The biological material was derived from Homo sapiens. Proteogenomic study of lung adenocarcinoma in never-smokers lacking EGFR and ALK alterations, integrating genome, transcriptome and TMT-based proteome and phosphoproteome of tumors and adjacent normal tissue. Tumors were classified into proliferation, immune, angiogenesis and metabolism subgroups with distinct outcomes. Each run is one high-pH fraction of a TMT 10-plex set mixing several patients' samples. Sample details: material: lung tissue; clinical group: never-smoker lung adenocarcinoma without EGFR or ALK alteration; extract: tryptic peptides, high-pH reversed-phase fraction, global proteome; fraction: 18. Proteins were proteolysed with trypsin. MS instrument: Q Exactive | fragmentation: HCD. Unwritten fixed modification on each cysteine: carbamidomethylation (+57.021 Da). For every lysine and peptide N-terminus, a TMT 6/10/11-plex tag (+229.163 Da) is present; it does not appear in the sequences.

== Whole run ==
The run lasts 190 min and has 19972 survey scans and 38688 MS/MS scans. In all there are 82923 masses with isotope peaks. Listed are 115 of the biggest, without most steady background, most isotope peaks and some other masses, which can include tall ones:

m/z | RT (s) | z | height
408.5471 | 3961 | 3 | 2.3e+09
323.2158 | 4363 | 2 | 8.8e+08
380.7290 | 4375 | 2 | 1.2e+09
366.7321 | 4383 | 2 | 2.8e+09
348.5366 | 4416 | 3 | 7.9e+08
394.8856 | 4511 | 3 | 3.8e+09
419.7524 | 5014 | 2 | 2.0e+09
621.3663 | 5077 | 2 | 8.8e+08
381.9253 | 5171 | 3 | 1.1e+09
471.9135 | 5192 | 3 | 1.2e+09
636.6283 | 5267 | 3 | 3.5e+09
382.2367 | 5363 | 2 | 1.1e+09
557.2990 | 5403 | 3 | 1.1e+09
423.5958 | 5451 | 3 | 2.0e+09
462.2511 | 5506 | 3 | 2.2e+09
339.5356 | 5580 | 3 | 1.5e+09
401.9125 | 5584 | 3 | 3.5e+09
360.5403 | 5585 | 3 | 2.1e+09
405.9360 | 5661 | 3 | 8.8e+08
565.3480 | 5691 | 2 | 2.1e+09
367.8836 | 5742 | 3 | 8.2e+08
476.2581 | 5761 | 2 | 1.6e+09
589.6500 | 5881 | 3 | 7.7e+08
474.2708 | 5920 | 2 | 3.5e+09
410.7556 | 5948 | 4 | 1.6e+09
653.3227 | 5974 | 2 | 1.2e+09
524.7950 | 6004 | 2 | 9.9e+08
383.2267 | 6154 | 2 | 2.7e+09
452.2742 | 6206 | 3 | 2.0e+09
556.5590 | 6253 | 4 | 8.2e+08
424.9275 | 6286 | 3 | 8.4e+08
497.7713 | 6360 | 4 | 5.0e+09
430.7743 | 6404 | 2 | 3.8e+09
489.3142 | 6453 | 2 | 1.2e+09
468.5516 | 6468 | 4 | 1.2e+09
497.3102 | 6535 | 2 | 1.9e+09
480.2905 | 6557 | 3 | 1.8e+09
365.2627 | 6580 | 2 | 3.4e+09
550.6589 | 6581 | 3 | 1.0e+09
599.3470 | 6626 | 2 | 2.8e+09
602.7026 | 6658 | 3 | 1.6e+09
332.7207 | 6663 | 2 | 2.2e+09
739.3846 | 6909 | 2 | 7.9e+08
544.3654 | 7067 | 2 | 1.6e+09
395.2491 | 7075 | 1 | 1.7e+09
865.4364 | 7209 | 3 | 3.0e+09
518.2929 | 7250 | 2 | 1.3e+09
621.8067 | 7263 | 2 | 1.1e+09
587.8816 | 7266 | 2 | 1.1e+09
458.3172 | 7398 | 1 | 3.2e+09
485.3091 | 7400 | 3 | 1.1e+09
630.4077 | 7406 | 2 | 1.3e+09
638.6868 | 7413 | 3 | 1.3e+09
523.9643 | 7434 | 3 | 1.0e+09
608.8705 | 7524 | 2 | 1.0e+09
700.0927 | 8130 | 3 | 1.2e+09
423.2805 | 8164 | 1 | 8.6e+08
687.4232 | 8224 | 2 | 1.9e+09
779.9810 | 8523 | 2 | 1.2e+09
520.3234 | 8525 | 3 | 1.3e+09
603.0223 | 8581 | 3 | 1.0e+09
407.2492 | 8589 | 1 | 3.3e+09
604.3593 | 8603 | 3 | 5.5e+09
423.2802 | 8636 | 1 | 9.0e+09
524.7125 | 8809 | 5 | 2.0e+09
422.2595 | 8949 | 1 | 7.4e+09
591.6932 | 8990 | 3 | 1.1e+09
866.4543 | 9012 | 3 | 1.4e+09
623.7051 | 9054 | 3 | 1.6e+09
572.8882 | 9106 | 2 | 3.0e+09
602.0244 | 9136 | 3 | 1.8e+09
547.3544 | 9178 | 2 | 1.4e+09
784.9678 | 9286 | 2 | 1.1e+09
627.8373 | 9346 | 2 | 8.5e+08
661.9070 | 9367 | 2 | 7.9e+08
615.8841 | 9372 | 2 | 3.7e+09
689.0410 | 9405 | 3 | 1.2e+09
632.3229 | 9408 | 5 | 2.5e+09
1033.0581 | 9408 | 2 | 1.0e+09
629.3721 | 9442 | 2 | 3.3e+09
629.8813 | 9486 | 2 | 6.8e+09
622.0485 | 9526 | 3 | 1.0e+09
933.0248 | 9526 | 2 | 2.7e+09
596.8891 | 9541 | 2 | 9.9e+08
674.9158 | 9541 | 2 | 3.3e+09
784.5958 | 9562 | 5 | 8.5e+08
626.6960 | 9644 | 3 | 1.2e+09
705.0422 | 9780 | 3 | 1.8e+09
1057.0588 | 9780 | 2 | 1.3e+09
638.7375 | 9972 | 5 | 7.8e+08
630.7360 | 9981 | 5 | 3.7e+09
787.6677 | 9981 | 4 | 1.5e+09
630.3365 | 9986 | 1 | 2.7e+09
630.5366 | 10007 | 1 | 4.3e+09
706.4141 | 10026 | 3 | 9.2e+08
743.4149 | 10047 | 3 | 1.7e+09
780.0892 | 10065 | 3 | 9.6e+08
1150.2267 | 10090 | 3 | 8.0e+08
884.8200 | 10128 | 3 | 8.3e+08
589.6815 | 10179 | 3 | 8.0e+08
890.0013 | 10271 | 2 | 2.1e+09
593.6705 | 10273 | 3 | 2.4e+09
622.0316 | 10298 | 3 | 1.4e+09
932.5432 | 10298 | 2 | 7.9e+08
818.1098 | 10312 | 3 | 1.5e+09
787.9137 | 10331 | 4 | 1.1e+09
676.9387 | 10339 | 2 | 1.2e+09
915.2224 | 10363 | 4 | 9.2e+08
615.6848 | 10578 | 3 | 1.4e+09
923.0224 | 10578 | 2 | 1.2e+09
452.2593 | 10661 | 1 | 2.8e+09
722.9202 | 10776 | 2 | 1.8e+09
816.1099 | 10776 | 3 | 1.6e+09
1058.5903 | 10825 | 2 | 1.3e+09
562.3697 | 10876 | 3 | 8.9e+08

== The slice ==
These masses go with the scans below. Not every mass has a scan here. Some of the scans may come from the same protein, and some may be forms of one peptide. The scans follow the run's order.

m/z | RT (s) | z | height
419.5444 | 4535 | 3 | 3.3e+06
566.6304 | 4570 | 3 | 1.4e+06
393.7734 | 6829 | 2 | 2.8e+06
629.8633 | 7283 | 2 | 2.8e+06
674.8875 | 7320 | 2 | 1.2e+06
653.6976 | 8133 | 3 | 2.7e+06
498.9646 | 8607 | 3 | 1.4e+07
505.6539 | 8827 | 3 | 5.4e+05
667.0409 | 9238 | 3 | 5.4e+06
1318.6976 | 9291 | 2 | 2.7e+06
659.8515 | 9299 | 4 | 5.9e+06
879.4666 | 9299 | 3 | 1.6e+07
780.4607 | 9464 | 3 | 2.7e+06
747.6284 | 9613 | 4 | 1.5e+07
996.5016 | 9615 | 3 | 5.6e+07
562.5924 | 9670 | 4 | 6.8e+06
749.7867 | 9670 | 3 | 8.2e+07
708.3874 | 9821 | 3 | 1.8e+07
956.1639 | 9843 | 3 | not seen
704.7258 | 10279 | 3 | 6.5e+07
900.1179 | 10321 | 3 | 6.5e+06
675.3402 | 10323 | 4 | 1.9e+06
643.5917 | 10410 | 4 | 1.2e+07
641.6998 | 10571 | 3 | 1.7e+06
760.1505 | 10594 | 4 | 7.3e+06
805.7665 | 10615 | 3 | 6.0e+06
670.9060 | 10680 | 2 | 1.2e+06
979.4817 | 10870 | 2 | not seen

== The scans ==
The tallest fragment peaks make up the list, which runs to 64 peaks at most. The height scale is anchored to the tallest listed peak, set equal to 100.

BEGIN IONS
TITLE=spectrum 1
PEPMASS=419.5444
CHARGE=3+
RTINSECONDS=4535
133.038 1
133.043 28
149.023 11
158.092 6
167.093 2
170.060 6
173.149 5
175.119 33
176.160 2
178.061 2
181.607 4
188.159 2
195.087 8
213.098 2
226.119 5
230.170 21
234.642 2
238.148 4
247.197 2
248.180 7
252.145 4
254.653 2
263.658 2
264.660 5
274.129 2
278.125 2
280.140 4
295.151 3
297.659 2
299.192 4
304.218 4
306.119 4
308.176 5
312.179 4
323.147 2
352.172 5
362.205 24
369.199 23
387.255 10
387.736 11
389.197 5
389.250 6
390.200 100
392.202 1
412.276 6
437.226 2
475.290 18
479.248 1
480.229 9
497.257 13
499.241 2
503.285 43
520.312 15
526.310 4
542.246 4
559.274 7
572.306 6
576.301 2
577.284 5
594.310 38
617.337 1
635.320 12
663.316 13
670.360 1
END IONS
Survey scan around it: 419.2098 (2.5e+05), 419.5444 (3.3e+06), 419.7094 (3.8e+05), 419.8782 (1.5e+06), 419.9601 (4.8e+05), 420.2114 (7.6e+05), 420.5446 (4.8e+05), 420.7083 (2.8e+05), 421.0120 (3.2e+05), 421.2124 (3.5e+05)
Top candidate: CLCPQGHR
Probability: 99%
Other possibilities: none in contention
From: Latent-transforming growth factor beta-binding protein 3 (LTBP3, Q9NS15)
Peaks accounted for:
m/z 133.043: immonium C(cam)
m/z 158.092: y1-NH3
m/z 167.093: internal-GH-CO
m/z 175.119: y1
m/z 195.087: internal-GH
m/z 226.119: internal-PQ
m/z 230.170: whole tag
m/z 295.151: y2-NH3
m/z 297.659: y5(2+)
m/z 312.179: y2
m/z 323.147: internal-QGH
m/z 352.172: y3-NH3
m/z 362.205: a1
m/z 369.199: y3
m/z 390.200: b1
m/z 475.290: a2
m/z 479.248: y4-H2O
m/z 480.229: y4-NH3
m/z 497.257: y4
m/z 503.285: b2
m/z 577.284: y5-NH3
m/z 594.310: y5
m/z 635.320: a3
m/z 663.316: b3

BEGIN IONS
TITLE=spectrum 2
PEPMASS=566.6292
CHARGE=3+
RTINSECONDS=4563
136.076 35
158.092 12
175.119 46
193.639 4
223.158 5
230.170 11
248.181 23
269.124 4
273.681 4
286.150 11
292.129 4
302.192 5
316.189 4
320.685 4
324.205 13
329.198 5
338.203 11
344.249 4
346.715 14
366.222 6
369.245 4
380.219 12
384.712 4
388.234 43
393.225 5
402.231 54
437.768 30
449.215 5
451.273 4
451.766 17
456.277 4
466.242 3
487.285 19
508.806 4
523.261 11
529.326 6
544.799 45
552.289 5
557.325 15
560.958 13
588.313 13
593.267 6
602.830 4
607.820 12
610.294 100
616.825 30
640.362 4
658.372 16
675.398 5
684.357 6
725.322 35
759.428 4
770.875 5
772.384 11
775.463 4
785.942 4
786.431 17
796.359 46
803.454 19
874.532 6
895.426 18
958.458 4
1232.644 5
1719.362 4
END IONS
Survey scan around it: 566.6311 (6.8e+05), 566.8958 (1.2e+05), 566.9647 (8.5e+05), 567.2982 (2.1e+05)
Top candidate: RSTTQVADSGYQR
Probability: 99%
Other possibilities: none in contention
From: Exocyst complex component 4 (EXOC4, Q96A65)
Peaks accounted for:
m/z 136.076: immonium Y
m/z 158.092: y1-NH3
m/z 175.119: y1
m/z 193.639: b1(2+)
m/z 230.170: whole tag
m/z 286.150: y2-NH3
m/z 292.129: internal-YQ
m/z 329.198: b4-H2O(2+)
m/z 338.203: b4(2+)
m/z 393.225: b5-H2O(2+)
m/z 402.231: b5(2+)
m/z 449.215: y3-NH3
m/z 451.766: b6(2+)
m/z 456.277: b2-NH3
m/z 466.242: y3
m/z 487.285: b7(2+)
m/z 523.261: y4
m/z 544.799: b8(2+)
m/z 557.325: b3-NH3
m/z 560.958: prec-NH3(3+)
m/z 588.313: b9(2+)
m/z 593.267: y5-NH3
m/z 607.820: b10-H2O(2+)
m/z 610.294: y5
m/z 616.825: b10(2+)
m/z 658.372: b4-NH3
m/z 675.398: b4
m/z 725.322: y6
m/z 775.463: a5
m/z 786.431: b5-NH3
m/z 796.359: y7
m/z 803.454: b5
m/z 895.426: y8
m/z 1232.644: b10

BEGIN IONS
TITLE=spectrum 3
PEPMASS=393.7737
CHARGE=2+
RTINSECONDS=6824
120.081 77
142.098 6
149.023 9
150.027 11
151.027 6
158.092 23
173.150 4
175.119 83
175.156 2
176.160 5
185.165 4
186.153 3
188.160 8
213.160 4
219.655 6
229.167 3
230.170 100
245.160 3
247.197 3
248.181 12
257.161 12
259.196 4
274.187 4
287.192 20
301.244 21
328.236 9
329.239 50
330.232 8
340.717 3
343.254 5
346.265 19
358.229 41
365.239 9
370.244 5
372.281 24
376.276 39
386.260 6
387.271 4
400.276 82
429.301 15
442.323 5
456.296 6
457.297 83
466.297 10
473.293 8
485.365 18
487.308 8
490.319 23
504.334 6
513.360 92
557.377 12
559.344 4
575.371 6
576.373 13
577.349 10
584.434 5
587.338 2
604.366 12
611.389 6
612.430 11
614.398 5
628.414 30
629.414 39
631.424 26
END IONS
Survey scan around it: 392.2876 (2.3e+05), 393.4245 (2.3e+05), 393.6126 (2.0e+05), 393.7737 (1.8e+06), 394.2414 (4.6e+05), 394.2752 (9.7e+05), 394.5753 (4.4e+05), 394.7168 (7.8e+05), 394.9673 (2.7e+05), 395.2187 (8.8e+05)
Top candidate: no peptide assigned

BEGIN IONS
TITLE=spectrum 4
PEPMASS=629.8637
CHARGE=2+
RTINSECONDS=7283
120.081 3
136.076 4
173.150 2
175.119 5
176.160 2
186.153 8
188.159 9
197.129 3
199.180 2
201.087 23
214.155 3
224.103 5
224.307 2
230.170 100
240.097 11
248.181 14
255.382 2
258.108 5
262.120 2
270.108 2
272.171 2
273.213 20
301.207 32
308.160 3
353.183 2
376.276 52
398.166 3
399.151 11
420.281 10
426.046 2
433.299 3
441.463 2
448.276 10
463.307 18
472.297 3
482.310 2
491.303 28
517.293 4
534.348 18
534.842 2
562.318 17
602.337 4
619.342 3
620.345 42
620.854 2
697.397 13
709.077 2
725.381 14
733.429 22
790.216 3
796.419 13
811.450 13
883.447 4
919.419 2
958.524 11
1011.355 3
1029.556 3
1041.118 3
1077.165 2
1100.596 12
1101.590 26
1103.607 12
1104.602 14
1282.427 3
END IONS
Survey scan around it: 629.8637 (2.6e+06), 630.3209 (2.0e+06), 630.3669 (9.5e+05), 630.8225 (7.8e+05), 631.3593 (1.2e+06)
Top candidate: AFNYASK
Probability: 99%
Other possibilities: none in contention
From: Gamma-tubulin complex component 2 (TUBGCP2, Q9BSJ2)
Peaks accounted for:
m/z 120.081: immonium F
m/z 136.076: immonium Y
m/z 230.170: whole tag
m/z 273.213: a1
m/z 301.207: b1
m/z 376.276: y1
m/z 420.281: a2
m/z 448.276: b2
m/z 463.307: y2
m/z 534.348: y3
m/z 562.318: b3
m/z 620.854: prec-H2O(2+)
m/z 725.381: b4
m/z 796.419: b5
m/z 811.450: y5
m/z 883.447: b6
m/z 958.524: y6

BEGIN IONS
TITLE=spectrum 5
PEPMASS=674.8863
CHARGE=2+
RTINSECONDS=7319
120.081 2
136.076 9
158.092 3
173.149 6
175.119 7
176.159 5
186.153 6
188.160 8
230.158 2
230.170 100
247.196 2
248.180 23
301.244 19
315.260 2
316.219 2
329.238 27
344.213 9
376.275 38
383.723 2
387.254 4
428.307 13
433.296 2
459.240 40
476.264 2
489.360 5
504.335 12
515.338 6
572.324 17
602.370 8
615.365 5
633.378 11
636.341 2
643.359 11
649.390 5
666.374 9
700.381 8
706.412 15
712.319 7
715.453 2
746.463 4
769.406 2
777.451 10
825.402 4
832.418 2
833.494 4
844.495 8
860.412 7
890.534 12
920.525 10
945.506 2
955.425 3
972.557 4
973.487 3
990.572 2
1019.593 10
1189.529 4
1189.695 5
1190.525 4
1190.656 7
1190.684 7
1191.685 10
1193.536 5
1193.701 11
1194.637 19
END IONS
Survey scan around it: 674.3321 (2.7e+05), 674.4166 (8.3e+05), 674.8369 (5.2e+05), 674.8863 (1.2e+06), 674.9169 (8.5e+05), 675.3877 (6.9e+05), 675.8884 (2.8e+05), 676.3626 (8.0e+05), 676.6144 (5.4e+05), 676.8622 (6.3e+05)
Top candidate: NDLAGCIK
Probability: 99%
Other possibilities: none in contention
From: Aldehyde dehydrogenase 1A1 (ALDH1A1, P00352)
Peaks accounted for:
m/z 230.170: whole tag
m/z 316.219: a1
m/z 344.213: b1
m/z 376.275: y1
m/z 459.240: b2
m/z 489.360: y2
m/z 572.324: b3
m/z 615.365: a4
m/z 643.359: b4
m/z 649.390: y3
m/z 666.374: prec-NH3(2+)
m/z 700.381: b5
m/z 706.412: y4
m/z 777.451: y5
m/z 832.418: a6
m/z 860.412: b6
m/z 890.534: y6
m/z 945.506: a7
m/z 973.487: b7

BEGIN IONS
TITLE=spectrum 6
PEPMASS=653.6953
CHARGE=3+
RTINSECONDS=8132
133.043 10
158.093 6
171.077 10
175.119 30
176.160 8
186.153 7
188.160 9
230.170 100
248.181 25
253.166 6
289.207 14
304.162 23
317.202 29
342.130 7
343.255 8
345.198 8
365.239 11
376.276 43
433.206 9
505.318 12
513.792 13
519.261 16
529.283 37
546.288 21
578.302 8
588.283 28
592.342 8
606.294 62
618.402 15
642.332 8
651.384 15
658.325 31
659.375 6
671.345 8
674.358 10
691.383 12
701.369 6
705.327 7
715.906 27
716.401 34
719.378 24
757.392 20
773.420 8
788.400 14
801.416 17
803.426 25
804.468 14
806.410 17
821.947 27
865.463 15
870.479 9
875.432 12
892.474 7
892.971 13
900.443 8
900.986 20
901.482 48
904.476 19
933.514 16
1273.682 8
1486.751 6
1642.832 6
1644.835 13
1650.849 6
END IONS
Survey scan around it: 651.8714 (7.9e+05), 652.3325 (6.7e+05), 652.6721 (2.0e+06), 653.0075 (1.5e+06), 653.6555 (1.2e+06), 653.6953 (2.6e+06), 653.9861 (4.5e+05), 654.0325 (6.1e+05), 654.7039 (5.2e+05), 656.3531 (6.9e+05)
Top candidate: SPDEVLREGELEK
Probability: 99%
Other possibilities: none in contention
From: Pleckstrin homology-like domain family A member 2 (PHLDA2, Q53GA4)
Peaks accounted for:
m/z 230.170: whole tag
m/z 253.166: y2(2+)
m/z 289.207: a1
m/z 317.202: b1
m/z 342.130: internal-PDE
m/z 376.276: y1
m/z 505.318: y2
m/z 513.792: b7(2+)
m/z 529.283: b3
m/z 618.402: y3
m/z 651.384: y9(2+)
m/z 658.325: b4
m/z 671.345: b10(2+)
m/z 715.906: y10(2+)
m/z 719.378: b11-NH3(2+)
m/z 757.392: b5
m/z 773.420: y11(2+)
m/z 804.468: y5
m/z 821.947: y12(2+)
m/z 870.479: b6
m/z 933.514: y6

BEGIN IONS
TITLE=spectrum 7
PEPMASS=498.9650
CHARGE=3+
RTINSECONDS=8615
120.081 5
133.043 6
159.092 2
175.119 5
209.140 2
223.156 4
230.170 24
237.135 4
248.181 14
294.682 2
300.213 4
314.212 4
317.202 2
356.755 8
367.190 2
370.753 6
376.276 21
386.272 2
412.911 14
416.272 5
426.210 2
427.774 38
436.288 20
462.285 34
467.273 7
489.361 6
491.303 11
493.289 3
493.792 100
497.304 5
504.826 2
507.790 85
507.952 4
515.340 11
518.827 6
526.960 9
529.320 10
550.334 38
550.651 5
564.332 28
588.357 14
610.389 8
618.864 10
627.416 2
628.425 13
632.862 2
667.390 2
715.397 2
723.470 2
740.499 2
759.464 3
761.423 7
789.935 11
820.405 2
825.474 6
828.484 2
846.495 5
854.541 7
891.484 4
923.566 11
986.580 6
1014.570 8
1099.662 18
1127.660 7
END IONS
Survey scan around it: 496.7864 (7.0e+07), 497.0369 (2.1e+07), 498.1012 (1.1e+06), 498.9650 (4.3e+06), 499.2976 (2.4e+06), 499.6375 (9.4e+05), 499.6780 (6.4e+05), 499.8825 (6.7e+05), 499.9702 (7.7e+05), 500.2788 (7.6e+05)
Top candidate: RQLLNCLHVI
Probability: 98%
Other possibilities: none in contention
From: Glycogen phosphorylase, liver form (PYGL, P06737) (or a close relative)
Peaks accounted for:
m/z 133.043: immonium C(cam)
m/z 230.170: whole tag
m/z 314.212: b3(2+)
m/z 370.753: b4(2+)
m/z 386.272: b1
m/z 427.774: b5(2+)
m/z 493.289: prec-NH3(3+)
m/z 497.304: b2-NH3
m/z 507.790: b6(2+)
m/z 564.332: b7(2+)
m/z 610.389: b3-NH3
m/z 627.416: b3
m/z 632.862: b8(2+)
m/z 723.470: b4-NH3
m/z 740.499: b4
m/z 854.541: b5
m/z 986.580: a6
m/z 1014.570: b6
m/z 1099.662: a7
m/z 1127.660: b7

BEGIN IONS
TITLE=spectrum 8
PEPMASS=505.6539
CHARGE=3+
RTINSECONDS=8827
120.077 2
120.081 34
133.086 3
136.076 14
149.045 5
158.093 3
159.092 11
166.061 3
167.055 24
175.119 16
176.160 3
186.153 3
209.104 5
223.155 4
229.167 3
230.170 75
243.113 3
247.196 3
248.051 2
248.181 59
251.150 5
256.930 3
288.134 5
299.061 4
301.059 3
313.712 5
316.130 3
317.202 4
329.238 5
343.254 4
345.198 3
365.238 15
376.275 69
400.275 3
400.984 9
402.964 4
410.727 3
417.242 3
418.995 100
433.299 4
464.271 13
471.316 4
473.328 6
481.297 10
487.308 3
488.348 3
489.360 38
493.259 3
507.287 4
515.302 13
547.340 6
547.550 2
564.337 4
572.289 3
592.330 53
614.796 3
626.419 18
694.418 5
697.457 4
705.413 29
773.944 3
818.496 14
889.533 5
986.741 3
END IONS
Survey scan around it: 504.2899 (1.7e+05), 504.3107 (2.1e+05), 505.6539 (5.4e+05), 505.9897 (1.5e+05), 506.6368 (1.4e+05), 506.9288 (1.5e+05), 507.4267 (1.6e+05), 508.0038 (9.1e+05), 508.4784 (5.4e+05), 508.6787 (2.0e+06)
Top candidate: SFQIIAHLK
Probability: 99%
Other possibilities: none in contention
From: Inhibitor of nuclear factor kappa-B kinase-interacting protein (IKBIP, Q70UQ0)
Peaks accounted for:
m/z 120.081: immonium F
m/z 230.170: whole tag
m/z 313.712: y3(2+)
m/z 317.202: b1
m/z 376.275: y1
m/z 464.271: b2
m/z 489.360: y2
m/z 564.337: a3
m/z 592.330: b3
m/z 626.419: y3
m/z 697.457: y4
m/z 705.413: b4
m/z 818.496: b5
m/z 889.533: b6

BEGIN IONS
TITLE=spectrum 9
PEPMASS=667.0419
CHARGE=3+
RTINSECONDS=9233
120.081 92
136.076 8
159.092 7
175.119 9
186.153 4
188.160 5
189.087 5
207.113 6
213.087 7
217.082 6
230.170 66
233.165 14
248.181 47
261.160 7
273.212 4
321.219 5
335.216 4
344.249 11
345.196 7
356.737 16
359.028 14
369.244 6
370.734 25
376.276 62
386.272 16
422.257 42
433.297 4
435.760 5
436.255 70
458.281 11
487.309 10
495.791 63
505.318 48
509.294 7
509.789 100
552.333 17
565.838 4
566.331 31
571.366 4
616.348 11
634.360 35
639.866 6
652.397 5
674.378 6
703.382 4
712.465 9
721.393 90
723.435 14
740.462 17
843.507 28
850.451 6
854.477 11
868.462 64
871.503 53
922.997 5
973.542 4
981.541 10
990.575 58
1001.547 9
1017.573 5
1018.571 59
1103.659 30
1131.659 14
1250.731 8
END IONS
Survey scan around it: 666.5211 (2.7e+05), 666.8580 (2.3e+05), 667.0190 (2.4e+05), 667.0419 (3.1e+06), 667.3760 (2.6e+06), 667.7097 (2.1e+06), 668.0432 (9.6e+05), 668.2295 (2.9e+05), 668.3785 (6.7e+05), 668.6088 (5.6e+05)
Top candidate: RPVSAMFIFSEEK
Probability: 99%
Other possibilities: none in contention
From: Nucleolar transcription factor 1 (UBTF, P17480)
Peaks accounted for:
m/z 120.081: immonium F
m/z 189.087: internal-SE-CO
m/z 217.082: internal-SE
m/z 230.170: whole tag
m/z 233.165: internal-FI-CO
m/z 261.160: internal-FI
m/z 335.216: b4(2+)
m/z 370.734: b5(2+)
m/z 376.276: y1
m/z 386.272: b1
m/z 436.255: b6(2+)
m/z 487.309: y2-H2O
m/z 505.318: y2
m/z 509.789: b7(2+)
m/z 566.331: b8(2+)
m/z 616.348: y3-H2O
m/z 634.360: y3
m/z 639.866: b9(2+)
m/z 652.397: b4-NH3
m/z 674.378: b10-H2O(2+)
m/z 703.382: y4-H2O
m/z 712.465: a5
m/z 721.393: y4
m/z 723.435: b5-NH3
m/z 740.462: b5
m/z 843.507: a6
m/z 850.451: y5-H2O
m/z 854.477: b6-NH3
m/z 868.462: y5
m/z 871.503: b6
m/z 981.541: y6
m/z 990.575: a7
m/z 1001.547: b7-NH3
m/z 1018.571: b7
m/z 1103.659: a8
m/z 1131.659: b8

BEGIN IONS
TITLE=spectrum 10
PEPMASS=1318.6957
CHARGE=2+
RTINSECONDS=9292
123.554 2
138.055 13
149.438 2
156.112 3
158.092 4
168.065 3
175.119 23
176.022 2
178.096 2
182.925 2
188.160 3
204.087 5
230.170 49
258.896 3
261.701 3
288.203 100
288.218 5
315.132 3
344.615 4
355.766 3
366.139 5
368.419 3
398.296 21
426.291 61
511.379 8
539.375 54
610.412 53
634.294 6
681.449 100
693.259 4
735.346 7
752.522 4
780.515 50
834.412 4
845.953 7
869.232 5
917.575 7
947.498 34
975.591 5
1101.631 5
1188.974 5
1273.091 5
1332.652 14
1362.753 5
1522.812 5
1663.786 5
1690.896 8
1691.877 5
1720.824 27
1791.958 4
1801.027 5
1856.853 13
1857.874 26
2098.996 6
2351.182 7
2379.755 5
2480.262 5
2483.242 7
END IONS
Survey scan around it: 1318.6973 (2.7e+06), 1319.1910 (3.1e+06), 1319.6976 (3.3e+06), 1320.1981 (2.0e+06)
Top candidate: PVIAAVHGGCIGGGVDLVTACDIR
Probability: 99%
Other possibilities: none in contention
From: Delta(3,5)-Delta(2,4)-dienoyl-CoA isomerase, mitochondrial (ECH1, Q13011)
Peaks accounted for:
m/z 158.092: y1-NH3
m/z 175.119: y1
m/z 230.170: whole tag
m/z 288.203: y2
m/z 398.296: a2
m/z 426.291: b2
m/z 511.379: a3
m/z 539.375: b3
m/z 610.412: b4
m/z 634.294: y5
m/z 681.449: b5
m/z 735.346: y6
m/z 752.522: a6
m/z 780.515: b6
m/z 834.412: y7
m/z 917.575: b7
m/z 947.498: y8
m/z 1332.652: y13

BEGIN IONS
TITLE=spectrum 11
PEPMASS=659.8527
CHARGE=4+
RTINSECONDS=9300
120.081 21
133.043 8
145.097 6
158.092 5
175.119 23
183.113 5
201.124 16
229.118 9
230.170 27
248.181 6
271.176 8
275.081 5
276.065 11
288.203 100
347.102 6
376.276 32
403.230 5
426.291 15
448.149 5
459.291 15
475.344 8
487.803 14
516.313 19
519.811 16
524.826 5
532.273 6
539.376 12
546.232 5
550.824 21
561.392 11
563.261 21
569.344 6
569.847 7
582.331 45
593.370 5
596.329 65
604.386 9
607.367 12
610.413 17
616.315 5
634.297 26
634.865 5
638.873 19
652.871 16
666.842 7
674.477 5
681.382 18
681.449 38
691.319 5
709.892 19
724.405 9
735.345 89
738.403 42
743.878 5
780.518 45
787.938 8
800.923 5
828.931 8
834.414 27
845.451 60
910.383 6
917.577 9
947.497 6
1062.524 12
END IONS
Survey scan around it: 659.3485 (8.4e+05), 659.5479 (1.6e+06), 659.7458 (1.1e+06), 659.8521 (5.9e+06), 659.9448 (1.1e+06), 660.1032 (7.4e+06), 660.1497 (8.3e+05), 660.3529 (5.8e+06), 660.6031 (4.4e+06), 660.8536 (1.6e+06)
The same neutral mass as scan 10, in a different charge state and at about the same time. Recurring here: scan 10's b6, b7, y1, y2, y5, y6, y7 and y8.
Top candidate: PVIAAVHGGCIGGGVDLVTACDIR
Probability: 99%
Other possibilities: none in contention
From: Delta(3,5)-Delta(2,4)-dienoyl-CoA isomerase, mitochondrial (ECH1, Q13011)
Peaks accounted for:
m/z 133.043: immonium C(cam)
m/z 158.092: y1-NH3
m/z 175.119: y1
m/z 183.113: internal-VT-H2O
m/z 201.124: internal-VT
m/z 229.118: internal-DL
m/z 230.170: whole tag
m/z 271.176: y2-NH3
m/z 275.081: internal-GGC
m/z 276.065: internal-CD
m/z 288.203: y2
m/z 347.102: internal-ACD
m/z 403.230: y3
m/z 426.291: b2
m/z 448.149: internal-TACD
m/z 459.291: b7(2+)
m/z 487.803: b8(2+)
m/z 516.313: b9(2+)
m/z 539.376: b3
m/z 546.232: y4-NH3
m/z 563.261: y4
m/z 596.329: b10(2+)
m/z 610.413: b4
m/z 634.297: y5
m/z 652.871: b11(2+)
m/z 681.382: b12(2+)
m/z 681.449: b5
m/z 709.892: b13(2+)
m/z 735.345: y6
m/z 738.403: b14(2+)
m/z 780.518: b6
m/z 787.938: b15(2+)
m/z 834.414: y7
m/z 845.451: b16(2+)
m/z 917.577: b7
m/z 947.497: y8
m/z 1062.524: y9

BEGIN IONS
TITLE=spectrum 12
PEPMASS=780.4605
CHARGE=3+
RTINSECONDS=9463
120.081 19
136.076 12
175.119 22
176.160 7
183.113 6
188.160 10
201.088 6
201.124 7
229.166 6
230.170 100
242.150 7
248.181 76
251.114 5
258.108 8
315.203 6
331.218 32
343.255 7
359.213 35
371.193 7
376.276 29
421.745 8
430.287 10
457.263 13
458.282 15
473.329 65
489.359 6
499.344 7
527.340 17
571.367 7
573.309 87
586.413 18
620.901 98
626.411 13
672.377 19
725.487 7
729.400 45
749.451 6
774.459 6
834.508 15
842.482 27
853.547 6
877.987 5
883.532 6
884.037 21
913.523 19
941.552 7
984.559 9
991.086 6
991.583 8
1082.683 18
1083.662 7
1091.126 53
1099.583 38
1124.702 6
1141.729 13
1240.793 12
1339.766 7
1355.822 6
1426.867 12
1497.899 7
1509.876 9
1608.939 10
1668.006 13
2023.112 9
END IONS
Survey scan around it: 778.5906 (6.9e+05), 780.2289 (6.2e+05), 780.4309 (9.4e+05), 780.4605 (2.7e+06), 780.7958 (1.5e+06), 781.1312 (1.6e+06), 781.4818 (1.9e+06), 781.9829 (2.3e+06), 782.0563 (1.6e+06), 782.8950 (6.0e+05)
Top candidate: EVDVGLAADVGTLQRLPK
Probability: 99%
Other possibilities: none in contention
From: Delta(3,5)-Delta(2,4)-dienoyl-CoA isomerase, mitochondrial (ECH1, Q13011)
Peaks accounted for:
m/z 230.170: whole tag
m/z 242.150: internal-LQ
m/z 258.108: internal-AAD
m/z 331.218: a1
m/z 359.213: b1
m/z 371.193: internal-VDVG
m/z 376.276: y1
m/z 430.287: a2
m/z 458.282: b2
m/z 473.329: y2
m/z 571.367: y8(2+)
m/z 573.309: b3
m/z 586.413: y3
m/z 620.901: y9(2+)
m/z 672.377: b4
m/z 725.487: y4-NH3
m/z 729.400: b5
m/z 749.451: y12(2+)
m/z 774.459: prec-H2O(3+)
m/z 834.508: y14(2+)
m/z 842.482: b6
m/z 853.547: y5-NH3
m/z 884.037: y15(2+)
m/z 913.523: b7
m/z 941.552: y16(2+)
m/z 984.559: b8
m/z 991.086: y17(2+)
m/z 991.583: y17(2+) M+1
m/z 1099.583: b9
m/z 1124.702: y8-NH3
m/z 1141.729: y8
m/z 1240.793: y9
m/z 1355.822: y10
m/z 1426.867: y11
m/z 1497.899: y12
m/z 1668.006: y14

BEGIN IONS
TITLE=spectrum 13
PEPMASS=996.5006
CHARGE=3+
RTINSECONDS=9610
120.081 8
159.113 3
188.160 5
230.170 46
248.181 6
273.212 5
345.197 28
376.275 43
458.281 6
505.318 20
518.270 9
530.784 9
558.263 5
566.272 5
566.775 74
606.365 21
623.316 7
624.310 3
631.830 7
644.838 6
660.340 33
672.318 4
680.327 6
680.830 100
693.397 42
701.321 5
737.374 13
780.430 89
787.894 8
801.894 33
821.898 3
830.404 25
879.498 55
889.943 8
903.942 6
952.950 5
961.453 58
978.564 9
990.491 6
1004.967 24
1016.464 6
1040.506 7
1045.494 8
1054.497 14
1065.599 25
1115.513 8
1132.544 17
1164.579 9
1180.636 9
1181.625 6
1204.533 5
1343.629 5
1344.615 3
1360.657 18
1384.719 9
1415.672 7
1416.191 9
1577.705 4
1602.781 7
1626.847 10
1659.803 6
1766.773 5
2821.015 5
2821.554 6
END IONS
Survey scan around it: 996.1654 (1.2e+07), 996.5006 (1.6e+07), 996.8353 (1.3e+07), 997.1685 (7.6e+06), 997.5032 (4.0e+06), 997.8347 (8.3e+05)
Top candidate: DLSDRSNDIDLEGFDSVVSSTEK isolated at M+1
Probability: 99%
Other possibilities: none in contention
From: SH3 domain-containing kinase-binding protein 1 (SH3KBP1, Q96B97)
Peaks accounted for:
m/z 120.081: immonium F
m/z 230.170: whole tag
m/z 345.197: b1
m/z 376.275: y1
m/z 458.281: b2
m/z 505.318: y2
m/z 558.263: b8-NH3(2+)
m/z 566.775: b8(2+)
m/z 606.365: y3
m/z 623.316: b9(2+)
m/z 660.340: b4
m/z 672.318: b10-NH3(2+)
m/z 680.830: b10(2+)
m/z 693.397: y4
m/z 737.374: b11(2+)
m/z 780.430: y5
m/z 801.894: b12(2+)
m/z 821.898: b13-NH3(2+)
m/z 830.404: b13(2+)
m/z 879.498: y6
m/z 903.942: b14(2+)
m/z 961.453: b15(2+)
m/z 978.564: y7
m/z 990.491: prec-NH3(3+)
m/z 1004.967: b16(2+)
m/z 1045.494: b17-H2O(2+)
m/z 1054.497: b17(2+)
m/z 1065.599: y8
m/z 1115.513: b8-NH3
m/z 1132.544: b8
m/z 1343.629: b10-NH3
m/z 1360.657: b10
m/z 1384.719: y11
m/z 1602.781: b12
m/z 1626.847: y13
m/z 1659.803: b13

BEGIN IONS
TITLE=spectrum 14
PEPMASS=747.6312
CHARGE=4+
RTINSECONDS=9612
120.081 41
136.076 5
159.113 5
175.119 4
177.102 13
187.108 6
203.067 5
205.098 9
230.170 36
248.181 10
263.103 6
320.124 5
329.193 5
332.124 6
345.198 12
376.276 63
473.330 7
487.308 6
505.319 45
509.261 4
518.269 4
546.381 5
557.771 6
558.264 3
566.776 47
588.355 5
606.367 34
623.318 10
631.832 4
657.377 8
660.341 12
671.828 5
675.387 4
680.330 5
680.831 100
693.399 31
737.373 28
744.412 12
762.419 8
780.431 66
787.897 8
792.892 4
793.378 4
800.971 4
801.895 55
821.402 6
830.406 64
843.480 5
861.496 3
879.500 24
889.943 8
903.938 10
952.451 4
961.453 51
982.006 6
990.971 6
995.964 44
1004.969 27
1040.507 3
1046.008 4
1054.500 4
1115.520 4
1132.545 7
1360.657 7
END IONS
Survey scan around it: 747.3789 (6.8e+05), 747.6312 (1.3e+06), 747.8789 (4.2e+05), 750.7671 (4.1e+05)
Top candidate: DLSDRSNDIDLEGFDSVVSSTEK isolated at M+1
Probability: 99%
Other possibilities: none in contention
From: SH3 domain-containing kinase-binding protein 1 (SH3KBP1, Q96B97)
Peaks accounted for:
m/z 120.081: immonium F
m/z 159.113: internal-SV-CO
m/z 177.102: internal-GF-CO
m/z 187.108: internal-SV
m/z 203.067: internal-SD
m/z 205.098: internal-GF
m/z 230.170: whole tag
m/z 263.103: internal-FD
m/z 320.124: internal-GFD
m/z 345.198: b1
m/z 376.276: y1
m/z 487.308: y2-H2O
m/z 505.319: y2
m/z 509.261: b7(2+)
m/z 557.771: b8-H2O(2+)
m/z 558.264: b8-NH3(2+)
m/z 566.776: b8(2+)
m/z 588.355: y3-H2O
m/z 606.367: y3
m/z 623.318: b9(2+)
m/z 660.341: b4
m/z 671.828: b10-H2O(2+)
m/z 675.387: y4-H2O
m/z 680.831: b10(2+)
m/z 693.399: y4
m/z 737.373: b11(2+)
m/z 762.419: y5-H2O
m/z 780.431: y5
m/z 792.892: b12-H2O(2+)
m/z 793.378: b12-NH3(2+)
m/z 801.895: b12(2+)
m/z 821.402: b13-H2O(2+)
m/z 830.406: b13(2+)
m/z 861.496: y6-H2O
m/z 879.500: y6
m/z 903.938: b14(2+)
m/z 952.451: b15-H2O(2+)
m/z 961.453: b15(2+)
m/z 995.964: b16-H2O(2+)
m/z 1004.969: b16(2+)
m/z 1054.500: b17(2+)
m/z 1115.520: b8-NH3
m/z 1132.545: b8
m/z 1360.657: b10

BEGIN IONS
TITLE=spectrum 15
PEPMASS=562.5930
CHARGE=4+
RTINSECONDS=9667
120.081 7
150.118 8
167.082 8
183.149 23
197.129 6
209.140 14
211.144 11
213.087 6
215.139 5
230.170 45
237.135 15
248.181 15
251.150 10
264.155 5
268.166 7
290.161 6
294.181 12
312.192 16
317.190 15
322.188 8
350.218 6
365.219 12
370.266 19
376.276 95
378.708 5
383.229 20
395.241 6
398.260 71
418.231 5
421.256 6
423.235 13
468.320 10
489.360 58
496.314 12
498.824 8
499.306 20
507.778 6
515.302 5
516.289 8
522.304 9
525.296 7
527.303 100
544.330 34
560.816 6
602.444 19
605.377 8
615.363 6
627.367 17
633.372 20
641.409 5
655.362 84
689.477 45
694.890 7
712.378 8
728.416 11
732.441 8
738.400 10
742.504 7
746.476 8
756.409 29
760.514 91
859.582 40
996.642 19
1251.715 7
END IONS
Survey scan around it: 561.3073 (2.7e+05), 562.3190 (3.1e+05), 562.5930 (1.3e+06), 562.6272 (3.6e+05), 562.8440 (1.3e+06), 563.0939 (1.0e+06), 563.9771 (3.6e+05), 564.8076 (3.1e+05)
Top candidate: PAEQTPLTALHVASLIK
Probability: 99%
Other possibilities: none in contention
From: Aldehyde dehydrogenase 1A1 (ALDH1A1, P00352)
Peaks accounted for:
m/z 183.149: internal-PL-CO
m/z 197.129: internal-LT-H2O
m/z 209.140: internal-HV-CO
m/z 211.144: internal-PL
m/z 215.139: internal-LT
m/z 230.170: whole tag
m/z 237.135: internal-HV
m/z 251.150: internal-LH
m/z 294.181: internal-TPL-H2O
m/z 312.192: internal-TPL
m/z 322.188: internal-ALH
m/z 350.218: internal-LHV
m/z 370.266: a2
m/z 376.276: y1
m/z 383.229: internal-PLTA
m/z 398.260: b2
m/z 421.256: internal-ALHV
m/z 423.235: internal-TALH
m/z 489.360: y2
m/z 496.314: internal-PLTAL
m/z 498.824: y7(2+)
m/z 499.306: a3
m/z 527.303: b3
m/z 602.444: y3
m/z 627.367: a4
m/z 633.372: internal-PLTALH
m/z 641.409: y10(2+)
m/z 655.362: b4
m/z 689.477: y4
m/z 694.890: b11(2+)
m/z 728.416: a5
m/z 738.400: b5-H2O
m/z 742.504: y5-H2O
m/z 746.476: y12(2+)
m/z 756.409: b5
m/z 760.514: y5
m/z 859.582: y6
m/z 996.642: y7
m/z 1251.715: b10

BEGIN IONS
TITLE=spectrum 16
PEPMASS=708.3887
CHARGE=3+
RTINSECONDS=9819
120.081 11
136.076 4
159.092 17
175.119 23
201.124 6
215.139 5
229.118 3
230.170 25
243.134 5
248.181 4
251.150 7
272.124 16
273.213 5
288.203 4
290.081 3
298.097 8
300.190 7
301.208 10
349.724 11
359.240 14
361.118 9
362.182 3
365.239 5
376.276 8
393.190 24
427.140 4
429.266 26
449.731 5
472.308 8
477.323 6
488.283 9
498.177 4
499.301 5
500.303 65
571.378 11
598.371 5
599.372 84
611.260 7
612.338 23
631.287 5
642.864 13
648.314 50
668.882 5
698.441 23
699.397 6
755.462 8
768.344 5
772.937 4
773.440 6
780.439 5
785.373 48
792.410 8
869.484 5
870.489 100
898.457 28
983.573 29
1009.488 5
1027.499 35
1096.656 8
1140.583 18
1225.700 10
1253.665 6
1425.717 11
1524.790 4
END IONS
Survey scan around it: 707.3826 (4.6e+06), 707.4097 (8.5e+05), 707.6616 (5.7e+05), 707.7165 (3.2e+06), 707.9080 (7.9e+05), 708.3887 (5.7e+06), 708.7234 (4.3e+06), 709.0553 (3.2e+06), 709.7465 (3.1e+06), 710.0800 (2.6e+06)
Top candidate: AQAVVGDLLELHCEALR
Probability: 99%
Other possibilities: none in contention
From: Fc receptor-like protein 5 (FCRL5, Q96RD9)
Peaks accounted for:
m/z 175.119: y1
m/z 201.124: internal-DL-CO
m/z 215.139: internal-LE-CO
m/z 229.118: internal-DL
m/z 230.170: whole tag
m/z 243.134: internal-LE
m/z 251.150: internal-LH
m/z 272.124: internal-VGD
m/z 273.213: a1
m/z 288.203: y2
m/z 290.081: internal-CE
m/z 298.097: internal-HC
m/z 301.208: b1
m/z 359.240: y3
m/z 361.118: internal-CEA
m/z 393.190: y6(2+)
m/z 427.140: internal-HCE
m/z 429.266: b2
m/z 449.731: y7(2+)
m/z 472.308: a3
m/z 488.283: y4
m/z 498.177: internal-HCEA
m/z 500.303: b3
m/z 571.378: a4
m/z 599.372: b4
m/z 631.287: y5-NH3
m/z 648.314: y5
m/z 698.441: b5
m/z 755.462: b6
m/z 768.344: y6-NH3
m/z 785.373: y6
m/z 870.489: b7
m/z 898.457: y7
m/z 983.573: b8
m/z 1009.488: y8-H2O
m/z 1027.499: y8
m/z 1096.656: b9
m/z 1140.583: y9
m/z 1225.700: b10
m/z 1253.665: y10
m/z 1425.717: y12
m/z 1524.790: y13

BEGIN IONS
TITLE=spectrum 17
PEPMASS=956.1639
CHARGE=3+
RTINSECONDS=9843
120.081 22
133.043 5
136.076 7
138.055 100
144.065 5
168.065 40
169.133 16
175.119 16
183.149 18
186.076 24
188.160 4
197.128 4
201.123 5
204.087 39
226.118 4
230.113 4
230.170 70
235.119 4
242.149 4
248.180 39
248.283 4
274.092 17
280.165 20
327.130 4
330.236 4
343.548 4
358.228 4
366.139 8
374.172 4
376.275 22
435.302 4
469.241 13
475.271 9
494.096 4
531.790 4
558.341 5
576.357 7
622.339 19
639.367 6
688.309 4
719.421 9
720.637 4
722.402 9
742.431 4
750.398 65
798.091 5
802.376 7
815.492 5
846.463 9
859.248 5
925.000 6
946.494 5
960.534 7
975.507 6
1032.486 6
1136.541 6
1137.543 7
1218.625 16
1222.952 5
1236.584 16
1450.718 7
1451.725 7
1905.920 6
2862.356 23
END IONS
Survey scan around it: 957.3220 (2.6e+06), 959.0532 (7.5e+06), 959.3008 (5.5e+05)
Top candidate: ASSFQPISGNPVTLTCETQLSLER isolated at M+2
Probability: 90%
Other possibilities: none in contention
From: Fc receptor-like protein 5 (FCRL5, Q96RD9)
Peaks accounted for:
m/z 120.081: immonium F
m/z 133.043: immonium C(cam)
m/z 175.119: y1
m/z 230.170: whole tag
m/z 469.241: internal-PISGN
m/z 475.271: b3
m/z 622.339: b4
m/z 722.402: a5
m/z 750.398: b5
m/z 846.463: y7
m/z 960.534: b7
m/z 975.507: y8
m/z 1218.625: b10
m/z 1236.584: y10
m/z 1450.718: y12
m/z 1451.725: y12 M+1

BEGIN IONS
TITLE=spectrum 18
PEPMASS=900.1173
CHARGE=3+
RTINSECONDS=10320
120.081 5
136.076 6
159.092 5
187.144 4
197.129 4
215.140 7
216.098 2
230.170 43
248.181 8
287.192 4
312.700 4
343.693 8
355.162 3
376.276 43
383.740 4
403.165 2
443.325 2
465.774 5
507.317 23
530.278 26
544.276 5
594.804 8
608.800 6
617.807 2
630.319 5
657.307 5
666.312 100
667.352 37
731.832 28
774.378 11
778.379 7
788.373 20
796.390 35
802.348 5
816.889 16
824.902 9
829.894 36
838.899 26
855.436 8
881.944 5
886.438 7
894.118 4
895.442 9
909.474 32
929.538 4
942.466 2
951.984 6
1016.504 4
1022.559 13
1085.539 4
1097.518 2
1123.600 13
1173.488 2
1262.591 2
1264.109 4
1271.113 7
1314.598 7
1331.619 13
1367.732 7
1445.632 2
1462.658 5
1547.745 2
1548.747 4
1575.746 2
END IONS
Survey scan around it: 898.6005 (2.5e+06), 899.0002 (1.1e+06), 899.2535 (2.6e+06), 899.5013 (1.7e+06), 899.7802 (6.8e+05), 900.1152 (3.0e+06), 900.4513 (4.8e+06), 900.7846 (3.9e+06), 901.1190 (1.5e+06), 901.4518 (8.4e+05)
Top candidate: GQDRWSQEDMLTLLECMK
Probability: 99%
Other possibilities: none in contention
From: Nucleolar transcription factor 1 (UBTF, P17480)
Peaks accounted for:
m/z 159.092: immonium W
m/z 187.144: internal-LT-CO
m/z 197.129: internal-LT-H2O
m/z 215.140: internal-LT
m/z 216.098: internal-SQ
m/z 230.170: whole tag
m/z 287.192: b1
m/z 343.693: b4(2+)
m/z 376.276: y1
m/z 403.165: internal-LEC
m/z 507.317: y2
m/z 530.278: b3
m/z 544.276: b7(2+)
m/z 608.800: b8(2+)
m/z 657.307: b9-H2O(2+)
m/z 666.312: b9(2+)
m/z 667.352: y3
m/z 731.832: b10(2+)
m/z 778.379: y4-H2O
m/z 788.373: b11(2+)
m/z 796.390: y4
m/z 829.894: b12-H2O(2+)
m/z 838.899: b12(2+)
m/z 855.436: b5-NH3
m/z 886.438: b13-H2O(2+)
m/z 894.118: prec-H2O(3+)
m/z 895.442: b13(2+)
m/z 909.474: y5
m/z 942.466: b6-NH3
m/z 951.984: b14(2+)
m/z 1016.504: b15(2+)
m/z 1022.559: y6
m/z 1123.600: y7
m/z 1314.598: b9-NH3
m/z 1331.619: b9
m/z 1367.732: y9
m/z 1445.632: b10-NH3
m/z 1462.658: b10
m/z 1547.745: a11
m/z 1548.747: a11 M+1
m/z 1575.746: b11

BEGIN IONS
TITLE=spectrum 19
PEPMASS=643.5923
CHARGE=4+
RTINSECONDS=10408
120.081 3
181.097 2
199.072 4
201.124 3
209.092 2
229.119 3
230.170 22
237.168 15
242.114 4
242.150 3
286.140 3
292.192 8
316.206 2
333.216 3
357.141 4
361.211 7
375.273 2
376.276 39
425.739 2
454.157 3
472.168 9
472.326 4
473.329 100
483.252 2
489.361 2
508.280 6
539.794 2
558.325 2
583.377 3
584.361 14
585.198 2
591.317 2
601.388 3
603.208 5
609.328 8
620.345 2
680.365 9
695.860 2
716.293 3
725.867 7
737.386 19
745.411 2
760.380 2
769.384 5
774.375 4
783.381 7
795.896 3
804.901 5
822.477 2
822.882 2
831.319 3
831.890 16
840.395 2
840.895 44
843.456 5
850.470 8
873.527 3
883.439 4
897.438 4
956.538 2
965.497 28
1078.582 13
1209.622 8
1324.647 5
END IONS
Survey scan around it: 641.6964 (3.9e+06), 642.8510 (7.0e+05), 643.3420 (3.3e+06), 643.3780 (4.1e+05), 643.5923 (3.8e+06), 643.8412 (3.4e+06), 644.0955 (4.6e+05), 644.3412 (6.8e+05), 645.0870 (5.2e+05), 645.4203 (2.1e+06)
Top candidate: MFTAGIDLMDM(ox)ASDILQPK
Probability: 90%
Other possibilities: none in contention
From: Delta(3,5)-Delta(2,4)-dienoyl-CoA isomerase, mitochondrial (ECH1, Q13011)
Peaks accounted for:
m/z 120.081: immonium F
m/z 201.124: internal-ID-CO
m/z 229.119: internal-ID
m/z 230.170: whole tag
m/z 237.168: y2(2+)
m/z 242.150: internal-LQ
m/z 286.140: internal-GID
m/z 333.216: a1
m/z 361.211: b1
m/z 376.276: y1
m/z 473.329: y2
m/z 508.280: b2
m/z 583.377: y3-H2O
m/z 584.361: y3-NH3
m/z 591.317: b3-H2O
m/z 601.388: y3
m/z 609.328: b3
m/z 680.365: b4
m/z 737.386: b5
m/z 822.477: a6
m/z 850.470: b6
m/z 965.497: b7
m/z 1078.582: b8
m/z 1209.622: b9
m/z 1324.647: b10

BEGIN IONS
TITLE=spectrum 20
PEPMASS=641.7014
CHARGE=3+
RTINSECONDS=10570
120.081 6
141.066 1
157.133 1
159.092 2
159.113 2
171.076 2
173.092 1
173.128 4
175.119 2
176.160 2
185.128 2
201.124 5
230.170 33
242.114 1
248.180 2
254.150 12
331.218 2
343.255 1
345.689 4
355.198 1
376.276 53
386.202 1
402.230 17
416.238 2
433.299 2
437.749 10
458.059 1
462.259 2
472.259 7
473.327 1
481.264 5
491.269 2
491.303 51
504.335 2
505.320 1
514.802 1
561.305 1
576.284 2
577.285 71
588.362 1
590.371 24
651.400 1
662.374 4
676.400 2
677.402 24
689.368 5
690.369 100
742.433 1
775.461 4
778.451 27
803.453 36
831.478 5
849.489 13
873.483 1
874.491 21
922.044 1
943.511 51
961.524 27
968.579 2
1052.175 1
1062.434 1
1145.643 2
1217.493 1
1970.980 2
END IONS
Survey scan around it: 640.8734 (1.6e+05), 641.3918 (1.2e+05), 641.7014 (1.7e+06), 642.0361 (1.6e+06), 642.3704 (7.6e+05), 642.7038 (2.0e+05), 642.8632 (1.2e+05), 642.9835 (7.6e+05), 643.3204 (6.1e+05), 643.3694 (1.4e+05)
Top candidate: TMDILASLATSVDK
Probability: 99%
Other possibilities: none in contention
From: Gamma-tubulin complex component 2 (TUBGCP2, Q9BSJ2)
Peaks accounted for:
m/z 157.133: internal-LA-CO
m/z 173.092: internal-AT
m/z 173.128: internal-SL-CO
m/z 185.128: internal-LA
m/z 201.124: internal-SL
m/z 230.170: whole tag
m/z 331.218: b1
m/z 376.276: y1
m/z 416.238: y6-H2O(2+)
m/z 462.259: b2
m/z 491.303: y2
m/z 577.285: b3
m/z 590.371: y3
m/z 662.374: a4
m/z 677.402: y4
m/z 690.369: b4
m/z 775.461: a5
m/z 778.451: y5
m/z 803.453: b5
m/z 831.478: y6-H2O
m/z 849.489: y6
m/z 874.491: b6
m/z 943.511: b7-H2O
m/z 961.524: b7
m/z 1145.643: b9

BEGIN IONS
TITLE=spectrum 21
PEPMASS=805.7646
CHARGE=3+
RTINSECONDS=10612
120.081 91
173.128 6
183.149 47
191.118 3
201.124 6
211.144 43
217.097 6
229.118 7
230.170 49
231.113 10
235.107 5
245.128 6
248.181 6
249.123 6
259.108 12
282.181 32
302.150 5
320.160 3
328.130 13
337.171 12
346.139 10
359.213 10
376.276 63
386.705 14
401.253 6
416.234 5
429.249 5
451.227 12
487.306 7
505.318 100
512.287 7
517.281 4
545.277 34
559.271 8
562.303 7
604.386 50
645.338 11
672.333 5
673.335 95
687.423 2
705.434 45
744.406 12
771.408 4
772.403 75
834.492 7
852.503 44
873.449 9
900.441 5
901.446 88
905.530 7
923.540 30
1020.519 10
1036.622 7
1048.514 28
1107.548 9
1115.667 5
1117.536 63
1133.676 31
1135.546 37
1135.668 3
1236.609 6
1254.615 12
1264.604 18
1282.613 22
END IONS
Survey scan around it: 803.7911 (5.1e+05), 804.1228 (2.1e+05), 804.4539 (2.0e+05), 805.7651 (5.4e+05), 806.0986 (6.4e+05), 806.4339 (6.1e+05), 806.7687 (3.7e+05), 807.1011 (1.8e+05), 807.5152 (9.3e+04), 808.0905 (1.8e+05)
Top candidate: EGEQVEFSFPLAFTVEK
Probability: 99%
Other possibilities: none in contention
From: T-cell surface glycoprotein CD4 (CD4, P01730)
Peaks accounted for:
m/z 120.081: immonium F
m/z 173.128: internal-TV-CO
m/z 183.149: internal-PL-CO
m/z 201.124: internal-TV
m/z 211.144: internal-PL
m/z 217.097: internal-FS-H2O
m/z 229.118: internal-VE
m/z 230.170: whole tag
m/z 231.113: internal-FT-H2O
m/z 235.107: internal-FS
m/z 245.128: internal-FP
m/z 249.123: internal-FT
m/z 282.181: internal-PLA
m/z 302.150: internal-AFT-H2O
m/z 320.160: internal-AFT
m/z 359.213: b1
m/z 376.276: y1
m/z 416.234: b2
m/z 429.249: internal-FPLA
m/z 487.306: y2-H2O
m/z 505.318: y2
m/z 517.281: a3
m/z 545.277: b3
m/z 604.386: y3
m/z 645.338: a4
m/z 673.335: b4
m/z 687.423: y4-H2O
m/z 705.434: y4
m/z 744.406: a5
m/z 772.403: b5
m/z 834.492: y5-H2O
m/z 852.503: y5
m/z 873.449: a6
m/z 901.446: b6
m/z 905.530: y6-H2O
m/z 923.540: y6
m/z 1020.519: a7
m/z 1036.622: y7
m/z 1048.514: b7
m/z 1107.548: a8
m/z 1115.667: y8-H2O
m/z 1117.536: b8-H2O
m/z 1133.676: y8
m/z 1135.546: b8
m/z 1254.615: a9
m/z 1264.604: b9-H2O
m/z 1282.613: b9

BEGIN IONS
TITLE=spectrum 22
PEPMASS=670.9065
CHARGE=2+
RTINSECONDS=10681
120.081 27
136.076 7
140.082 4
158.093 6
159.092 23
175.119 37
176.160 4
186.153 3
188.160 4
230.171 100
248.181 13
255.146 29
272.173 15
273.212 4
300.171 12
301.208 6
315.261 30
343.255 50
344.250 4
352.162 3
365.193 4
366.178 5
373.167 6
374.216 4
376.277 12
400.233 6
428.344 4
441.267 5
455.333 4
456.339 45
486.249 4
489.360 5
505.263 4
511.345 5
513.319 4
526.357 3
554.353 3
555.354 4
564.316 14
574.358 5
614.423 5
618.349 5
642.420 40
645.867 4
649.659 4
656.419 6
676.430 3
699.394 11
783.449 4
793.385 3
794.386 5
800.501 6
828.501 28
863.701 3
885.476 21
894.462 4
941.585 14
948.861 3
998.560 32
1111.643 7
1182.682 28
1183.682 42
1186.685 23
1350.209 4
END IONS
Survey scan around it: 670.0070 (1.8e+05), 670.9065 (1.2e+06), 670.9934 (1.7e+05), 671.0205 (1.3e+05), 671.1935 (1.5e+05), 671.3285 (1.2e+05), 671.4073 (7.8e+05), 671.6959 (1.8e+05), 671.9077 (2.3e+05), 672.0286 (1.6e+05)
Top candidate: LLWWLQPR
Probability: 99%
Other possibilities: none in contention
From: Metallophosphoesterase 1 (MPPE1, Q53F39)
Peaks accounted for:
m/z 158.093: y1-NH3
m/z 159.092: immonium W
m/z 175.119: y1
m/z 230.171: whole tag
m/z 255.146: y2-NH3
m/z 272.173: y2
m/z 300.171: internal-LW
m/z 315.261: a1
m/z 343.255: b1
m/z 373.167: internal-WW
m/z 400.233: y3
m/z 428.344: a2
m/z 456.339: b2
m/z 486.249: internal-LWW
m/z 513.319: y4
m/z 614.423: a3
m/z 642.420: b3
m/z 699.394: y5
m/z 800.501: a4
m/z 828.501: b4
m/z 885.476: y6
m/z 941.585: b5
m/z 998.560: y7

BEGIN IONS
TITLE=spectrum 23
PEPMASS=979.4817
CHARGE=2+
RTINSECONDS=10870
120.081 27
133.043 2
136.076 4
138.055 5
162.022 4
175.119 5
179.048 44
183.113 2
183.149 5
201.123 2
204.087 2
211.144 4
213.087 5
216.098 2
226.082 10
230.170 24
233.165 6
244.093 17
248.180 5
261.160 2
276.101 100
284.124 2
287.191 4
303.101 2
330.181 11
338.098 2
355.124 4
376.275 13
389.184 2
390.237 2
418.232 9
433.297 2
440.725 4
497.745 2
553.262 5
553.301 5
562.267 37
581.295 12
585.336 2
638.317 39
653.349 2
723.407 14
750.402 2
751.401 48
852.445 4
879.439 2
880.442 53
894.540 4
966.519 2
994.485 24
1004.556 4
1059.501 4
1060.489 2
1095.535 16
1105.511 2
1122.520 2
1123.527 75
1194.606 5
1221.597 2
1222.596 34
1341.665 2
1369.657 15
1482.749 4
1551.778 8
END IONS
Top candidate: GMYGIENEVFLSLPC
Probability: 99%
Other possibilities: none in contention
From: L-lactate dehydrogenase B chain (LDHB, P07195)
Peaks accounted for:
m/z 120.081: immonium F
m/z 133.043: immonium C(cam)
m/z 136.076: immonium Y
m/z 179.048: y1
m/z 183.113: internal-LS-H2O
m/z 183.149: internal-LP-CO
m/z 201.123: internal-LS
m/z 211.144: internal-LP
m/z 216.098: internal-EN-CO
m/z 226.082: internal-EN-H2O
m/z 230.170: whole tag
m/z 233.165: internal-FL-CO
m/z 244.093: internal-EN
m/z 261.160: internal-FL
m/z 276.101: y2
m/z 287.191: b1
m/z 389.184: y3
m/z 390.237: a2
m/z 418.232: b2
m/z 553.301: a3
m/z 581.295: b3
m/z 638.317: b4
m/z 723.407: a5
m/z 751.401: b5
m/z 852.445: a6
m/z 880.442: b6
m/z 994.485: b7
m/z 1095.535: a8
m/z 1105.511: b8-H2O
m/z 1123.527: b8
m/z 1194.606: a9
m/z 1222.596: b9
m/z 1341.665: a10
m/z 1369.657: b10
m/z 1482.749: b11
m/z 1551.778: b12-H2O

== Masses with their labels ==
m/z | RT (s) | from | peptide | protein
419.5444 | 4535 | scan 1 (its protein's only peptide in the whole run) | CLCPQGHR | LTBP3 (rests on one peptide)
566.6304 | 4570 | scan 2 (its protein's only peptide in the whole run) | RSTTQVADSGYQR | EXOC4 (rests on one peptide)
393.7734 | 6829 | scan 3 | unknown | -
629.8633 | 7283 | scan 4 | AFNYASK | TUBGCP2
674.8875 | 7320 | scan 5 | NDLAGCIK | ALDH1A1
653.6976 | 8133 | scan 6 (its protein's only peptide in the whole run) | SPDEVLREGELEK | PHLDA2 (rests on one peptide)
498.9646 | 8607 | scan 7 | RQLLNCLHVI | PYGL (or a close relative)
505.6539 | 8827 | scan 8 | SFQIIAHLK | IKBIP
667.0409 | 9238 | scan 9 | RPVSAMFIFSEEK | UBTF
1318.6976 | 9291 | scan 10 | PVIAAVHGGCIGGGVDLVTACDIR | ECH1
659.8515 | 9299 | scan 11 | PVIAAVHGGCIGGGVDLVTACDIR | ECH1
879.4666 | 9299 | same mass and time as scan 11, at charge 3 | PVIAAVHGGCIGGGVDLVTACDIR | ECH1
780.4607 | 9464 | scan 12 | EVDVGLAADVGTLQRLPK | ECH1
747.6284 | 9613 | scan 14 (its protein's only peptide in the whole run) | DLSDRSNDIDLEGFDSVVSSTEK isolated at M+1 | SH3KBP1 (rests on one peptide)
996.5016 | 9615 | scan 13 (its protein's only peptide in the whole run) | DLSDRSNDIDLEGFDSVVSSTEK isolated at M+1 | SH3KBP1 (rests on one peptide)
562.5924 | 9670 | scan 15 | PAEQTPLTALHVASLIK | ALDH1A1
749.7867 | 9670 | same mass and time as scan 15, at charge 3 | PAEQTPLTALHVASLIK | ALDH1A1
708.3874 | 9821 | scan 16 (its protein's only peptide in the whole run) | AQAVVGDLLELHCEALR | FCRL5 (rests on one peptide)
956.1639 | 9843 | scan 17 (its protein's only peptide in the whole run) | ASSFQPISGNPVTLTCETQLSLER isolated at M+2 | FCRL5 (rests on one peptide)
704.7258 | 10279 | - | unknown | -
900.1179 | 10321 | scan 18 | GQDRWSQEDMLTLLECMK | UBTF
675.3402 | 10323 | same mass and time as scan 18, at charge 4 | GQDRWSQEDMLTLLECMK | UBTF
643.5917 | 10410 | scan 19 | MFTAGIDLMDM(ox)ASDILQPK | ECH1
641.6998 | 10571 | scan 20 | TMDILASLATSVDK | TUBGCP2
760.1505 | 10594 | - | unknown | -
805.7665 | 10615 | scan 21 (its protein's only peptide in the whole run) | EGEQVEFSFPLAFTVEK | CD4 (rests on one peptide)
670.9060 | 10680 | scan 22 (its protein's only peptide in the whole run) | LLWWLQPR | MPPE1 (rests on one peptide)
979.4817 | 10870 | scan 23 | GMYGIENEVFLSLPC | LDHB

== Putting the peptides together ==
- Scans 4 and 20: 2 peptides of Gamma-tubulin complex component 2 (TUBGCP2, Q9BSJ2). These scans cover residues 334-347 and 491-497 of its 902 residues.
- Scans 5 and 15: 2 peptides of Aldehyde dehydrogenase 1A1 (ALDH1A1, P00352). These scans cover residues 121-128 and 194-210 of its 501 residues.
- Scans 9 and 18: 2 peptides of Nucleolar transcription factor 1 (UBTF, P17480). These scans cover residues 18-35 and 409-421 of its 764 residues.
- Scans 10, 11, 12 and 19: 3 peptides of Delta(3,5)-Delta(2,4)-dienoyl-CoA isomerase, mitochondrial (ECH1, Q13011). These scans cover residues 113-131, 162-185 and 197-214 of its 328 residues.
- Scans 16 and 17: 2 peptides of Fc receptor-like protein 5 (FCRL5, Q96RD9). These scans cover residues 196-219 and 668-684 of its 977 residues.